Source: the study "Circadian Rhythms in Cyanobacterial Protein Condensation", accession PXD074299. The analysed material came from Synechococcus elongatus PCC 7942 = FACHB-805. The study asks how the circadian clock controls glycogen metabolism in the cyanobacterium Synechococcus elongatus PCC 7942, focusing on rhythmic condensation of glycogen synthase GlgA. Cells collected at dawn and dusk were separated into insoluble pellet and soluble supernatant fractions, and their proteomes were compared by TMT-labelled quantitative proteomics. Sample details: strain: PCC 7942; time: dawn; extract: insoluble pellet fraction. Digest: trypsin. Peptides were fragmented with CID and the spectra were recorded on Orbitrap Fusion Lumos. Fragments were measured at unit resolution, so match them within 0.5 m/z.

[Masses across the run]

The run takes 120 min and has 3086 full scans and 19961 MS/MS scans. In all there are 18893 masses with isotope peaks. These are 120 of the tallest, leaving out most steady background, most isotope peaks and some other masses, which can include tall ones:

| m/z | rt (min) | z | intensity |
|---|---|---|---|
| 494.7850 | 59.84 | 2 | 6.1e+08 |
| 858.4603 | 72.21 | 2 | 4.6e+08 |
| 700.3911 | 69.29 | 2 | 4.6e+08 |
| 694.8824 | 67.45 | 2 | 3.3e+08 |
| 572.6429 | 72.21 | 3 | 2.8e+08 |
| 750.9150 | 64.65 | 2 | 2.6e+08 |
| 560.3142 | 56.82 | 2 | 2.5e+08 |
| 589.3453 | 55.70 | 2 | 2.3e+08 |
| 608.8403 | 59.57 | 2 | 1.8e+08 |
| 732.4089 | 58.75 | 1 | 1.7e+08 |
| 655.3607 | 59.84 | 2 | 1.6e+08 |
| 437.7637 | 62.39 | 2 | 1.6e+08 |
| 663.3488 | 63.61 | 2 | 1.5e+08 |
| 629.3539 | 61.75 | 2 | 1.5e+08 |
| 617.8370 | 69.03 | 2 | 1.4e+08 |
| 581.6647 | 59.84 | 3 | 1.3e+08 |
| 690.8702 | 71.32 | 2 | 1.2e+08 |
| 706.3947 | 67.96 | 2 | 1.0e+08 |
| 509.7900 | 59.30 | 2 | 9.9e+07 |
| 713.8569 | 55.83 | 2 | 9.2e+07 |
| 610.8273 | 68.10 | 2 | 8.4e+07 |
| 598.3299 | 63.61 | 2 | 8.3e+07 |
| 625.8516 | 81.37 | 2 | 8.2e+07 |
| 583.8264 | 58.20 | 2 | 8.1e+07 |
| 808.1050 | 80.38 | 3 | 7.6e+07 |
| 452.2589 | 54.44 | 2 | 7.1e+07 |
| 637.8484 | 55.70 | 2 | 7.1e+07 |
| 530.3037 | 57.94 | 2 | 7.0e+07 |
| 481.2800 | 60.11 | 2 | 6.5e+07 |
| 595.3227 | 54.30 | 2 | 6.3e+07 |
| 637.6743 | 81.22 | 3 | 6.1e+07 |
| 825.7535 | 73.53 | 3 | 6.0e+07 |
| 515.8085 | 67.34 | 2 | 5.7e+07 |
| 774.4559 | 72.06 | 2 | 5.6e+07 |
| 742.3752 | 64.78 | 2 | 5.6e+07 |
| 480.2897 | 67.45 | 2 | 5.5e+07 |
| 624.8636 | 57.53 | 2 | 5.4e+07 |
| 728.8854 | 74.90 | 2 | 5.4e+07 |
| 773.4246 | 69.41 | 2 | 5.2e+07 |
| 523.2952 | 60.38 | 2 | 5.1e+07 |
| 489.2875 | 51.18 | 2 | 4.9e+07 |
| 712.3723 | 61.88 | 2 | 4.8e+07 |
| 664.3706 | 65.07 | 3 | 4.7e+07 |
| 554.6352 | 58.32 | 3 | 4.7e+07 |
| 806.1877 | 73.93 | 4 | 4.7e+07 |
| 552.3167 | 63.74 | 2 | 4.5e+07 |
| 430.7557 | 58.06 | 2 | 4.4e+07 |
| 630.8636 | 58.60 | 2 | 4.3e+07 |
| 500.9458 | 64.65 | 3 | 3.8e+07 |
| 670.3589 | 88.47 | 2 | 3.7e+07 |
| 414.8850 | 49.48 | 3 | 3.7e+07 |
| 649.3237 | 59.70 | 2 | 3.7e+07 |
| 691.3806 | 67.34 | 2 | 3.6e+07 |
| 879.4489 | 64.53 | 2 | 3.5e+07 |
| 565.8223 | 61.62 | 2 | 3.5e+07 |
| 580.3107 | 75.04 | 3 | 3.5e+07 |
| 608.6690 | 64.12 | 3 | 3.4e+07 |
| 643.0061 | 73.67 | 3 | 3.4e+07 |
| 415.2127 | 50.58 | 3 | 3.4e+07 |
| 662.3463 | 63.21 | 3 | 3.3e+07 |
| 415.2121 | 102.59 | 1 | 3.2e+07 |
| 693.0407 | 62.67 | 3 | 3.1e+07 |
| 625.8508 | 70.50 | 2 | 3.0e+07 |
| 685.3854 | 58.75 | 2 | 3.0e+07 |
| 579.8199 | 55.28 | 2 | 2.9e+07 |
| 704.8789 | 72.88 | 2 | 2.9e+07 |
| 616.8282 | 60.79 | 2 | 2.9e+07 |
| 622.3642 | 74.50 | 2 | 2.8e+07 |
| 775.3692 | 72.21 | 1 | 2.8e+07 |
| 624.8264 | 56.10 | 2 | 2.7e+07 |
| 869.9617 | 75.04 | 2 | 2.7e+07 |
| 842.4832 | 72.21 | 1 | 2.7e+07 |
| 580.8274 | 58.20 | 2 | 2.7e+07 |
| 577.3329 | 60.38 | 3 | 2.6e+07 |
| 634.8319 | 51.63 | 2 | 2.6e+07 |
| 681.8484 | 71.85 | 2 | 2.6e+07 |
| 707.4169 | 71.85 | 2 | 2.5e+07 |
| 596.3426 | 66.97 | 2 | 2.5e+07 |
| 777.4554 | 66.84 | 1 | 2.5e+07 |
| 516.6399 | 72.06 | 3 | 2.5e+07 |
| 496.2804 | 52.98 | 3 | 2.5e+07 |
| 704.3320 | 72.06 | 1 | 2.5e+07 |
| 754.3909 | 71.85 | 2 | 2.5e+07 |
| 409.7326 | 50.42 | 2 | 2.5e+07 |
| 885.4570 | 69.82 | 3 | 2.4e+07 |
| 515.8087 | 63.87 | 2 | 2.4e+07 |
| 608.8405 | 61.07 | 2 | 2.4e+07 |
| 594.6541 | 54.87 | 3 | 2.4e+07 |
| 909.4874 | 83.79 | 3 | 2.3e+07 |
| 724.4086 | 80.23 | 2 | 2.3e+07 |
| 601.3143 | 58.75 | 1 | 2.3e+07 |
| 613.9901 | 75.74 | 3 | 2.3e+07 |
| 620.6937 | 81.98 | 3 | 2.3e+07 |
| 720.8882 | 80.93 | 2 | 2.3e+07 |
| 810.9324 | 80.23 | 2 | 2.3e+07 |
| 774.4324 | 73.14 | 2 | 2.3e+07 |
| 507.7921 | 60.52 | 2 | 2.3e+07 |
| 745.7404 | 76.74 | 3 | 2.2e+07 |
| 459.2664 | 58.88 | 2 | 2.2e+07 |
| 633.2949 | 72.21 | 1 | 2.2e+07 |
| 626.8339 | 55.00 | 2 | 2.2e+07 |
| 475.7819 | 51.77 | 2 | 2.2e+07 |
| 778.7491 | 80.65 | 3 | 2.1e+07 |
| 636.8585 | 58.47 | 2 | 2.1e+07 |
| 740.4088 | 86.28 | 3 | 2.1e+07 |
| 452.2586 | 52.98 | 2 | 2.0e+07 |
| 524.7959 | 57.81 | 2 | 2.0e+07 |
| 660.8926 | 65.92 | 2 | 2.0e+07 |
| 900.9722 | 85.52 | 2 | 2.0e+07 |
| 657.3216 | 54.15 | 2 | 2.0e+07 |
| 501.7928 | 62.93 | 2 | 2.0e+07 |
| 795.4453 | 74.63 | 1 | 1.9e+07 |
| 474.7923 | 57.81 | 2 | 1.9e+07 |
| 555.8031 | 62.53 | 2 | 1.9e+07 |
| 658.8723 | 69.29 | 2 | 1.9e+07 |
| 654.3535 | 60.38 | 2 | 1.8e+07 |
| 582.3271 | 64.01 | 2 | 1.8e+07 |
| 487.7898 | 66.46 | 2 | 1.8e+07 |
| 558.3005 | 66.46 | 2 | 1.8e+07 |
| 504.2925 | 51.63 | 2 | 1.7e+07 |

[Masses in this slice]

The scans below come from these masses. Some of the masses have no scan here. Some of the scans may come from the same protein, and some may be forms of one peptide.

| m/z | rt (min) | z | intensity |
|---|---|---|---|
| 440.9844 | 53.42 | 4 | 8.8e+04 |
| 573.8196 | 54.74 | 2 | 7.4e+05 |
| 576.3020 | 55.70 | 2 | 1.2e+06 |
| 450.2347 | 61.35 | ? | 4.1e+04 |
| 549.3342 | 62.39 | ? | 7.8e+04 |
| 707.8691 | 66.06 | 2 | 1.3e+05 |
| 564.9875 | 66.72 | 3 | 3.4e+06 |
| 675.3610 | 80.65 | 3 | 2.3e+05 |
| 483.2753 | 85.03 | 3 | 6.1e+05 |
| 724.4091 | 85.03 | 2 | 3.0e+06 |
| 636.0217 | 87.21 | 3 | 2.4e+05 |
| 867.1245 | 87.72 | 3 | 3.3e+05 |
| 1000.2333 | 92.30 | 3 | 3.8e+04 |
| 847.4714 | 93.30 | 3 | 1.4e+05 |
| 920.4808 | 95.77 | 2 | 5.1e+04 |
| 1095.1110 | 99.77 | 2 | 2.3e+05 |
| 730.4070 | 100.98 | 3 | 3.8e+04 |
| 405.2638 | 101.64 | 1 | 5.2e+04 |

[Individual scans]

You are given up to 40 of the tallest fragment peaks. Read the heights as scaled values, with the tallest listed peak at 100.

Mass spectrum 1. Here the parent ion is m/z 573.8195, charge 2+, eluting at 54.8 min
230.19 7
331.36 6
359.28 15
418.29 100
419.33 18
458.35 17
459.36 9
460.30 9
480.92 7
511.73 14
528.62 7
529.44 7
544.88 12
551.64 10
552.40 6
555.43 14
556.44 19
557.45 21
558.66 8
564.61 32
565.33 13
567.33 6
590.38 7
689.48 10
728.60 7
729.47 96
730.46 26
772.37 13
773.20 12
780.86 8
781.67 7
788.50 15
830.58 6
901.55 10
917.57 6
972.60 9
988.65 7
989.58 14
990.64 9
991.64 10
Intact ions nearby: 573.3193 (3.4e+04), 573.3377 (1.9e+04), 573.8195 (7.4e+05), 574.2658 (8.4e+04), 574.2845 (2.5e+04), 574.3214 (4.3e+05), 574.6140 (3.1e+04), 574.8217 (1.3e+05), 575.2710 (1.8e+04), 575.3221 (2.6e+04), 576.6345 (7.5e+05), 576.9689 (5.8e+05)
Interpreted peaks:
ion	m/z
a1+	331.36
b1+	359.28
y4+	418.29
y4+ iso1	419.33
b2+	458.35
a3+	529.44
b3+	557.45
parent-H2O++	564.61
y6+	590.38
y7+	689.48
b5+	729.47
b5+ iso1	730.46
y8+	788.50
b6+	830.58
b7+	901.55
b8+	972.60
Match: (+229.16)-EVVGN(+0.98)TAAR
P(correct): 0.99
Source protein: Large ribosomal subunit protein uL6 (rplF, Q31L21)

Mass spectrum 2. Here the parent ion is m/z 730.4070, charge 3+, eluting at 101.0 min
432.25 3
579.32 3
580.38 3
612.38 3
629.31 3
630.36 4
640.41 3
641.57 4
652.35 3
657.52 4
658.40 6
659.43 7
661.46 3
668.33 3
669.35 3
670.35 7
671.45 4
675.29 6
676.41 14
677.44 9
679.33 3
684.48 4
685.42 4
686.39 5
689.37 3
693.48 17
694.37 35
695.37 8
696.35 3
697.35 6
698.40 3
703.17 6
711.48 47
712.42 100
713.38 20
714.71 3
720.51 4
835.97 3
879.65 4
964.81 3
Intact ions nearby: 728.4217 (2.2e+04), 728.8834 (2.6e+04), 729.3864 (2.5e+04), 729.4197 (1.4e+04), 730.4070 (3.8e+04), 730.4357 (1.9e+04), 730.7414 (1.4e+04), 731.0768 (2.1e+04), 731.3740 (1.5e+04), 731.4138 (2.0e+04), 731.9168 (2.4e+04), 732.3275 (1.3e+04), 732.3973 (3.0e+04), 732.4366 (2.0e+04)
Interpreted peaks:
ion	m/z
y4+	432.25
b11++	693.48
y14-H2O++	694.37
Match: (+229.16)-LQELAIAAFQAVDASGLSR
P(correct): 0.60
Alternatives: other (confidence 0.40)
Source protein: D-alanine--D-alanine ligase (ddl, Q31KL4), if the peptide is right

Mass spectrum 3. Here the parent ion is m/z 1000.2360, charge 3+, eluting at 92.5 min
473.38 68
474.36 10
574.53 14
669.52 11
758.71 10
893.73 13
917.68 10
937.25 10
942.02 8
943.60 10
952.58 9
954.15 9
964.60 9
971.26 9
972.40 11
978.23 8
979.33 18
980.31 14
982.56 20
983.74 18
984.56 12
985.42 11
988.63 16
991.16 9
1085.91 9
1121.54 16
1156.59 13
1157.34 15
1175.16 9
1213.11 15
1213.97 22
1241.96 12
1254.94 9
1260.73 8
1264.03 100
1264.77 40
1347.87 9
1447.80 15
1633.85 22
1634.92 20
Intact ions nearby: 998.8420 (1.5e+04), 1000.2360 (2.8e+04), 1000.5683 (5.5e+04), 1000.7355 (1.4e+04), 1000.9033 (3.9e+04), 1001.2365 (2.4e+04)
Interpreted peaks:
ion	m/z
y2+	473.38
y2+ iso1	474.36
y3+	574.53
y4-H2O+	669.52
y8+	943.60
b16++	972.40
b19++	1085.91
y20++ or b20++	1121.54
b21++	1156.59
b22++	1213.11
b23-H2O++ or y23-H2O++	1254.94
b9-NH3+	1260.73
y23++ or b23++	1264.03
y12-H2O+	1347.87
b11+	1447.80
b13+	1633.85
b13+ iso1	1634.92
Match: (+229.16)-ENLATFNEEGISVPVILGGAALTPK(+229.16)
P(correct): 0.90
Source protein: Methionine synthase (Synpcc7942_1372, Q31NG7)

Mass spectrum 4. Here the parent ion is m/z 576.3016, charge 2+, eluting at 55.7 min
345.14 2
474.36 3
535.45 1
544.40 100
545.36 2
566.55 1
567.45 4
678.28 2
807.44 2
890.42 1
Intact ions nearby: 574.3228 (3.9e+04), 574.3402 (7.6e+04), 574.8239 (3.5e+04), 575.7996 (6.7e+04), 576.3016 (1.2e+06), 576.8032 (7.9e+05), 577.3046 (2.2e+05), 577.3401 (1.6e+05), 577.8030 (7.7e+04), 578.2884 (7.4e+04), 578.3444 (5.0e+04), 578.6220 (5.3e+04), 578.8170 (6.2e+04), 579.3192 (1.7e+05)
Interpreted peaks:
ion	m/z
b1+	345.14
parent-H2O++	567.45
b4+	678.28
y7+	807.44
b6+	890.42
Match: (+229.16)-DM(+15.99)GELVSR
P(correct): 0.90
Source protein: Methionine synthase (Synpcc7942_1372, Q31NG7)

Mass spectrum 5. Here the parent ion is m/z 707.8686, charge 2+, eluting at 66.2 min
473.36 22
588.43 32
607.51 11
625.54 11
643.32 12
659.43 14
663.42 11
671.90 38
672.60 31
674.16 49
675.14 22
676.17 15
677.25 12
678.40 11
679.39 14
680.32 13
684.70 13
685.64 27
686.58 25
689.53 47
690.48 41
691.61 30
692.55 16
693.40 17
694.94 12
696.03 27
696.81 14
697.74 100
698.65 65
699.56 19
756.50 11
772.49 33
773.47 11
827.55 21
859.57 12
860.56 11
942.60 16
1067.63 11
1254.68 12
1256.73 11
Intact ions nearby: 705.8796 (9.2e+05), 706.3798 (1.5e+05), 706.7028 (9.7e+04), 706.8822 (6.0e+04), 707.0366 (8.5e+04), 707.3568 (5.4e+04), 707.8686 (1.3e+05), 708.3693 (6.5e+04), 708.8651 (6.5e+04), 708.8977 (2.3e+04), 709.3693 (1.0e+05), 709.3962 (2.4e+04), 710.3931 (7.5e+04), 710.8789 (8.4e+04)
Interpreted peaks:
ion	m/z
y4+	473.36
y5+	588.43
b8+	643.32
y6+	659.43
b9+	756.50
y7+	772.49
y7+ iso1	773.47
b10+	827.55
b11+	942.60
y13+	1256.73
Match: SAAAIASALADPSNR
P(correct): 0.60
Alternatives: other (confidence 0.40)
Source protein: D-alanine--D-alanine ligase (ddl, Q31KL4), if the peptide is right

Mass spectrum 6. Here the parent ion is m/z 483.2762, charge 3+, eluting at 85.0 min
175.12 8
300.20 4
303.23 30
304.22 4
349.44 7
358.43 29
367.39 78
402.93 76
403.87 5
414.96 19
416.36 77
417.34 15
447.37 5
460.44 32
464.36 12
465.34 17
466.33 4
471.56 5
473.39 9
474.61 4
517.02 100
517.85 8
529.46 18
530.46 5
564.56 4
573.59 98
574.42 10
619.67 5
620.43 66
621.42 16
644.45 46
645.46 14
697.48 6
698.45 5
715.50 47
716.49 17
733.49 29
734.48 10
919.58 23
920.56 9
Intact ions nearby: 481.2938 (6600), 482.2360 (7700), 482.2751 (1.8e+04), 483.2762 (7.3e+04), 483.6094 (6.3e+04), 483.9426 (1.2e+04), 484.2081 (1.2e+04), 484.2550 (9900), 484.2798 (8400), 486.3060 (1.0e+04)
Interpreted peaks:
ion	m/z
y1+	175.12
y2+	303.23
y6-H2O++	349.44
y6++ or b5-H2O++	358.43
b5++	367.39
b6++	402.93
y7++	414.96
y3+	416.36
y3+ iso1	417.34
b7++	460.44
b3+	473.39
b8++	517.02
y4+	529.46
y4+ iso1	530.46
b9-H2O++	564.56
b9++	573.59
b4+	620.43
b4+ iso1	621.42
y5+	644.45
y5+ iso1	645.46
y6-H2O+	697.48
y6+	715.50
y6+ iso1	716.49
b5+	733.49
b5+ iso1	734.48
b7+	919.58
b7+ iso1	920.56
Match: (+229.16)-GDAFIADLIQR
P(correct): 0.99
Source protein: GTPase Era (era, Q31RX7)

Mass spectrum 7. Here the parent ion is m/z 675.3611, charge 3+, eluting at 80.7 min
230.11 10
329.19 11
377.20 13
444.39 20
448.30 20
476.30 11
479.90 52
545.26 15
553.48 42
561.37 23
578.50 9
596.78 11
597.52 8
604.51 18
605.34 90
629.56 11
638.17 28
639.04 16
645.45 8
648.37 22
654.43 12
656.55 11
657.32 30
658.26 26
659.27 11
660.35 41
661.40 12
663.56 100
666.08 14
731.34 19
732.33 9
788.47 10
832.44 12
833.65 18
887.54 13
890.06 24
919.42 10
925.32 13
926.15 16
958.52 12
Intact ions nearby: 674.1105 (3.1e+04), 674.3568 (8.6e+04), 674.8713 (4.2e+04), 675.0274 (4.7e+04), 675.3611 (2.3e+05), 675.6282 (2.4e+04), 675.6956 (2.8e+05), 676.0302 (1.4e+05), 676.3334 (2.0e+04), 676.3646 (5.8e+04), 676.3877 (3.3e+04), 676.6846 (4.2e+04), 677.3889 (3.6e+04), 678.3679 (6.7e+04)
Interpreted peaks:
ion	m/z
b7++	479.90
y5+	545.26
b8++	553.48
b9++	596.78
b4-H2O+	657.32
y6+	660.35
y6+ iso1	661.40
y7+	731.34
y7+ iso1	732.33
b5+	788.47
y8+	832.44
b14++ or y16++	833.65
b6+	887.54
b15++	890.06
y9+	919.42
b7+	958.52
Match: (+229.16)-QPGYLVAFSTADGELAR
P(correct): 0.99
Source protein: DUF3352 domain-containing protein (Synpcc7942_0614, Q31QM3)

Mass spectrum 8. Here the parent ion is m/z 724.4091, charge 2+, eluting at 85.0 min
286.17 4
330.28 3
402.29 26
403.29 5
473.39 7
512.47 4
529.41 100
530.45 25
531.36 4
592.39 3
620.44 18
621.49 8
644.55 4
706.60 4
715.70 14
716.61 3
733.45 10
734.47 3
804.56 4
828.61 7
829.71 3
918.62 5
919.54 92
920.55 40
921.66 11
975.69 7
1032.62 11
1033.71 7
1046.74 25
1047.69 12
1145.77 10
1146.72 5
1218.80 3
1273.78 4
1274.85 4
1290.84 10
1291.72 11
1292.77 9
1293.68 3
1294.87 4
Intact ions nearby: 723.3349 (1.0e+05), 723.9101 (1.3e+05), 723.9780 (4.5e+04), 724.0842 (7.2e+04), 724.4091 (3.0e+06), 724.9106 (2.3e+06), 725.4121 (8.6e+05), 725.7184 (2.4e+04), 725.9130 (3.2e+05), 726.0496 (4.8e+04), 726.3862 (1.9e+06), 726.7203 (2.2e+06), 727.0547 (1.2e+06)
Same neutral mass as scan 6, at another charge and at about the same time. Recurring here: that scan's b3+, b4+, b5+, b7+, y4+ and y5+.
Interpreted peaks:
ion	m/z
y2-NH3+	286.17
b2+	402.29
b2+ iso1	403.29
b3+	473.39
y4-NH3+	512.47
y4+	529.41
y4+ iso1	530.45
a4+	592.39
b4+	620.44
b4+ iso1	621.49
y5+	644.55
parent-H2O++	715.70
b5+	733.45
b5+ iso1	734.47
b6+	804.56
y7+	828.61
y7+ iso1	829.71
b7+	919.54
b7+ iso1	920.55
y8+	975.69
b8+	1032.62
b8+ iso1	1033.71
y9+	1046.74
y9+ iso1	1047.69
b9+	1145.77
b9+ iso1	1146.72
b10+	1273.78
b10+ iso1	1274.85
Match: (+229.16)-GDAFIADLIQR
P(correct): 0.99
Source protein: GTPase Era (era, Q31RX7)

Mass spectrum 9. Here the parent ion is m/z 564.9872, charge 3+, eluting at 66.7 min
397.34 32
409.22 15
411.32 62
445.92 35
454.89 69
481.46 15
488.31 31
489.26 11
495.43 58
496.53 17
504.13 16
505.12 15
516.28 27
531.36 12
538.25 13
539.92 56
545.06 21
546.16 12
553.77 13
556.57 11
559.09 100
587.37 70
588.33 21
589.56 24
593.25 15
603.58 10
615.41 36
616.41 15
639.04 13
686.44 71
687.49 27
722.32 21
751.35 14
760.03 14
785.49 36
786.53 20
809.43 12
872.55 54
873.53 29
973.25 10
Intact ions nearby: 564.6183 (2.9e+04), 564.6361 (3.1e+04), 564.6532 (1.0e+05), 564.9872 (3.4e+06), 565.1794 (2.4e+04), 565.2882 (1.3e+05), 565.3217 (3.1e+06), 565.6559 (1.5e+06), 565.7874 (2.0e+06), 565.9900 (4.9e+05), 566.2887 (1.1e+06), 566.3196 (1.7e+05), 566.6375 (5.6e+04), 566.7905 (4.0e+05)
Interpreted peaks:
ion	m/z
b5++	411.32
y12+++ or b6-H2O++	445.92
b6++	454.89
b2+	488.31
b2+ iso1	489.26
b7-H2O++	495.43
y4+	516.28
b8++	539.92
y10++	553.77
parent-H2O+++	559.09
b3+	587.37
b3+ iso1	588.33
b9++	589.56
y11++	603.58
y5+	615.41
y5+ iso1	616.41
b10++	639.04
y6+	686.44
y6+ iso1	687.49
b12++	760.03
y7+	785.49
y7+ iso1	786.53
y8+	872.55
y8+ iso1	873.53
Match: (+229.16)-EEVPHSVAVVIER
P(correct): 0.99
Source protein: GTPase Era (era, Q31RX7)

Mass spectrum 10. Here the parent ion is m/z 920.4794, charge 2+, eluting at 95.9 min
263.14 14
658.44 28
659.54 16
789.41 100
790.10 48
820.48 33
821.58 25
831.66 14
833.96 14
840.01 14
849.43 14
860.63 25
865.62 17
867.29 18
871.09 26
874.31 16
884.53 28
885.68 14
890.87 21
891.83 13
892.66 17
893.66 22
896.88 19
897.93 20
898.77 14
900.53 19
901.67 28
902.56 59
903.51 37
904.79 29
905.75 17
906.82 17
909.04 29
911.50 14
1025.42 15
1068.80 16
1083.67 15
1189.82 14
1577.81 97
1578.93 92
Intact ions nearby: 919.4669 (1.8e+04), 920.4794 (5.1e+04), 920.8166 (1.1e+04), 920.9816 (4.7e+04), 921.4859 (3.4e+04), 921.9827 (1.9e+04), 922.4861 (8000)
Interpreted peaks:
ion	m/z
y2+	263.14
b6+	860.63
parent-H2O++	911.50
b10+	1189.82
b13+	1577.81
b13+ iso1	1578.93
Match: (+229.16)-VVGDLFGSGQM(+15.99)QLPF
P(correct): 0.60
Alternatives: other (confidence 0.40)
Source protein: Methionine synthase (Synpcc7942_1372, Q31NG7), if the peptide is right

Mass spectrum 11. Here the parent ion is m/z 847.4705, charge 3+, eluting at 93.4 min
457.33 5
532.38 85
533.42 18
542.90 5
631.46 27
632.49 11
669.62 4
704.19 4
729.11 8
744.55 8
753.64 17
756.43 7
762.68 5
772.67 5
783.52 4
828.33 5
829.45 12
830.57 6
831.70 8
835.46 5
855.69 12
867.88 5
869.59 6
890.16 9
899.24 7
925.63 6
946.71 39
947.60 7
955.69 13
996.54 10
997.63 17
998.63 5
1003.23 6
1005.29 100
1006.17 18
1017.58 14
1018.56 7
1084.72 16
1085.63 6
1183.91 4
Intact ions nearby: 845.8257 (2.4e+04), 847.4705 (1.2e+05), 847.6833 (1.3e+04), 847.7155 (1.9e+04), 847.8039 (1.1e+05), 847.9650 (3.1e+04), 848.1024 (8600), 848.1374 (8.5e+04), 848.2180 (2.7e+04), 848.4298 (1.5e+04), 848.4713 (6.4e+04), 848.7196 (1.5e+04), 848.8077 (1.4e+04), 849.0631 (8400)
Interpreted peaks:
ion	m/z
b2+	457.33
y4+	532.38
y4+ iso1	533.42
y5+	631.46
y5+ iso1	632.49
b11++	669.62
y14++	729.11
y6+	744.55
b13-H2O++	753.64
b5+	756.43
b13++	762.68
y15++	772.67
y7+	831.70
b15++	855.69
b6+	869.59
b16-H2O++	890.16
b16++	899.24
b17-H2O++	946.71
b17++	955.69
b7+	997.63
b7+ iso1	998.63
b18++	1005.29
y9+	1017.58
y9+ iso1	1018.56
b8+	1084.72
b8+ iso1	1085.63
b21++	1183.91
Match: (+229.16)-LNPSDIQSPVGSVDASLVPFLR
P(correct): 0.90
Source protein: CheW protein (Synpcc7942_0857, Q31PY2)

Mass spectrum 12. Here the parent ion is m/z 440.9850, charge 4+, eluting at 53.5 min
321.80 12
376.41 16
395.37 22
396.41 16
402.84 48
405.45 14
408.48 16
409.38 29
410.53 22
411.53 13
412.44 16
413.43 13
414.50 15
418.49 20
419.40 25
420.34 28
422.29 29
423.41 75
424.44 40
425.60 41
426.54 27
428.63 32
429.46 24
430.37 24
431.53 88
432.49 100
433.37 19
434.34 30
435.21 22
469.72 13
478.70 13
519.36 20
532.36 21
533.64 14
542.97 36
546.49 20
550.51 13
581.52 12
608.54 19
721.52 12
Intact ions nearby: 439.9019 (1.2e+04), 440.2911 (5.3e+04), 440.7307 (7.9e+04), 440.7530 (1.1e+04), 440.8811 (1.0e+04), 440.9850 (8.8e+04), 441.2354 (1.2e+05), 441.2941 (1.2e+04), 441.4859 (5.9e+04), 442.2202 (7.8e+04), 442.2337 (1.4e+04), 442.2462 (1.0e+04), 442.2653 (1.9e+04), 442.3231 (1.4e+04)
Interpreted peaks:
ion	m/z
b4++	321.80
y3+	409.38
b6++	428.63
b7++	478.70
b8++	542.97
b9++	608.54
Match: (+229.16)-RGQANVTQMHYAR
P(correct): 0.90
Source protein: Phosphomethylpyrimidine synthase (thiC, Q31P93)

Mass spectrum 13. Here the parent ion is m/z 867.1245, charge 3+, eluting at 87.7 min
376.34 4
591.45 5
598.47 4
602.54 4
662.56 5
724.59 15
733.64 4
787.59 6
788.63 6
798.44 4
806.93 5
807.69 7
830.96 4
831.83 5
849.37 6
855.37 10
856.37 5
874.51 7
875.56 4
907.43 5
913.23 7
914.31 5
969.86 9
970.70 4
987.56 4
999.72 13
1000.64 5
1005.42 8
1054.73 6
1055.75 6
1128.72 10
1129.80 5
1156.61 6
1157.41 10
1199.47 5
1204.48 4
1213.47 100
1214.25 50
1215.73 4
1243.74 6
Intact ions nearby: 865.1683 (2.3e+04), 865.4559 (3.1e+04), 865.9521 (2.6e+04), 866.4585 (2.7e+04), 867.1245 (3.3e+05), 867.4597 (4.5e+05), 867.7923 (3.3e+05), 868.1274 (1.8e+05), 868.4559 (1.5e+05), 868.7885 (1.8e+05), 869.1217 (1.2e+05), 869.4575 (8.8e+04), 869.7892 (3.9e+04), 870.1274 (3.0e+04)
Interpreted peaks:
ion	m/z
y5+	602.54
b11-H2O++	724.59
b11++	733.64
y7+	787.59
b12++	806.93
y8+	874.51
y8+ iso1	875.56
y9+	987.56
b16++	999.72
b8+	1128.72
b8+ iso1	1129.80
b19++	1156.61
b20++	1213.47
b9+	1215.73
Match: (+229.16)-IQVQTDTLSSYFISNAEQGIR
P(correct): 0.90
Source protein: Uncharacterized protein (Synpcc7942_0422, Q31R65)

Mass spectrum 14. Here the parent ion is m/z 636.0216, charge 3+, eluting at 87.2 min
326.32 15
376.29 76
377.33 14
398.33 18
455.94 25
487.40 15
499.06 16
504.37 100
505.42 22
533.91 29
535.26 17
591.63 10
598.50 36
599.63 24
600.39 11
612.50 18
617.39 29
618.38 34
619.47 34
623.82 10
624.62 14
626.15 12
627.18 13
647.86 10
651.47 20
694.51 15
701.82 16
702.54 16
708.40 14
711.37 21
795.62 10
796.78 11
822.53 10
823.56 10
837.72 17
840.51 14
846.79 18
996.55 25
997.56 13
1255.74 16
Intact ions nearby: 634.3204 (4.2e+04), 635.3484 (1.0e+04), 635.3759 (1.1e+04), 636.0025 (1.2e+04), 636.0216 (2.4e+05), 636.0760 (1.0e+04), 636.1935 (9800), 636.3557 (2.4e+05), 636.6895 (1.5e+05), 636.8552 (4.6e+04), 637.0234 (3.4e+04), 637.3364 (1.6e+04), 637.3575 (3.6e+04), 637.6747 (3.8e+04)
Interpreted peaks:
ion	m/z
y3++	326.32
y1+	376.29
y1+ iso1	377.33
y5++	398.33
y6++	455.94
y2-NH3+	487.40
b10++	499.06
y2+	504.37
y2+ iso1	505.42
y8++	533.91
y9++	598.50
b6+	612.50
y10++	647.86
y3+	651.47
b7-NH3+	694.51
b14++	701.82
y4+	708.40
b7+	711.37
y5+	795.62
y13++	796.78
b8-H2O+	822.53
y14-H2O++	837.72
b8+	840.51
y14++	846.79
b10+	996.55
b10+ iso1	997.56
b13+	1255.74
Match: TLVANLVEGVDSGFQK(+229.16)
P(correct): 0.99
Source protein: Large ribosomal subunit protein uL6 (rplF, Q31L21)

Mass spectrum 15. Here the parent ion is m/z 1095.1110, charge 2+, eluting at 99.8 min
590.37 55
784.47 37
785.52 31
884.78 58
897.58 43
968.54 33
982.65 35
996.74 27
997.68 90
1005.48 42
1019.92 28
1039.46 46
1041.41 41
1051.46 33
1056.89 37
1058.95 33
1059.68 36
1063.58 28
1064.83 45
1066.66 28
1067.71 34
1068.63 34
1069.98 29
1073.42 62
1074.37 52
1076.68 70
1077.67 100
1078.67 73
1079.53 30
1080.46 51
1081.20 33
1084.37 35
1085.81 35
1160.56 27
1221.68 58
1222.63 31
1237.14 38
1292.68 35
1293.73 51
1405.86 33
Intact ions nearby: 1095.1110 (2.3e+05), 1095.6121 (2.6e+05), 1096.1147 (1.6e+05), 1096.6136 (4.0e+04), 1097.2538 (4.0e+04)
Interpreted peaks:
ion	m/z
y6+	590.37
b5+	784.47
b6+	897.58
b7+	968.54
y12+	1221.68
y12+ iso1	1222.63
y13+	1292.68
y14+	1405.86
Match: (+229.16)-LQELAIAAFQAVDASGLSR
P(correct): 0.90
Source protein: D-alanine--D-alanine ligase (ddl, Q31KL4)

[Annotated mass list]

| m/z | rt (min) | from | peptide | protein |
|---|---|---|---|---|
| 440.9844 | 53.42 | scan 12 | (+229.16)-RGQANVTQMHYAR | thiC |
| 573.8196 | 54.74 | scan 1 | (+229.16)-EVVGN(+0.98)TAAR | rplF |
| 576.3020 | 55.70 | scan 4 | (+229.16)-DM(+15.99)GELVSR | Methionine synthase (Q31NG7) |
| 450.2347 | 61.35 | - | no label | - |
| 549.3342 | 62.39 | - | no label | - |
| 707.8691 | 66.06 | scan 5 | SAAAIASALADPSNR (uncertain) | ddl, if the peptide is right |
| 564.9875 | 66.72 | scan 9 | (+229.16)-EEVPHSVAVVIER | era |
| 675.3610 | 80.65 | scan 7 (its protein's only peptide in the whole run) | (+229.16)-QPGYLVAFSTADGELAR | DUF3352 domain-containing protein (Q31QM3) (rests on one peptide) |
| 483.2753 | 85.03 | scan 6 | (+229.16)-GDAFIADLIQR | era |
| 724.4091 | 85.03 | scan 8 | (+229.16)-GDAFIADLIQR | era |
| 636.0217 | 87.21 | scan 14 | TLVANLVEGVDSGFQK(+229.16) | rplF |
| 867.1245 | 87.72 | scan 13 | (+229.16)-IQVQTDTLSSYFISNAEQGIR | Uncharacterized protein (Q31R65) |
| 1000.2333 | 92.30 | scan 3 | (+229.16)-ENLATFNEEGISVPVILGGAALTPK(+229.16) | Methionine synthase (Q31NG7) |
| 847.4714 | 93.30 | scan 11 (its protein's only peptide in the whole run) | (+229.16)-LNPSDIQSPVGSVDASLVPFLR | CheW protein (Q31PY2) (rests on one peptide) |
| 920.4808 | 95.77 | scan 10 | (+229.16)-VVGDLFGSGQM(+15.99)QLPF (uncertain) | Methionine synthase (Q31NG7), if the peptide is right |
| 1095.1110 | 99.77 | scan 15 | (+229.16)-LQELAIAAFQAVDASGLSR | ddl |
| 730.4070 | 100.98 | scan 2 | (+229.16)-LQELAIAAFQAVDASGLSR (uncertain) | ddl, if the peptide is right |
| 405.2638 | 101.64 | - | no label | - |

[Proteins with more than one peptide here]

- Scans 1 and 14: 2 peptides of Large ribosomal subunit protein uL6 (rplF, Q31L21). These scans cover residues 70-85 and 139-147 of its 179 residues.
- Scans 3 and 4: 2 peptides of Methionine synthase (Synpcc7942_1372, Q31NG7). These scans cover residues 408-415 and 809-833 of its 1190 residues. Scan 10 may belong here too.
- Scans 6, 8 and 9: 2 peptides of GTPase Era (era, Q31RX7). These scans cover residues 113-123 and 218-230 of its 311 residues.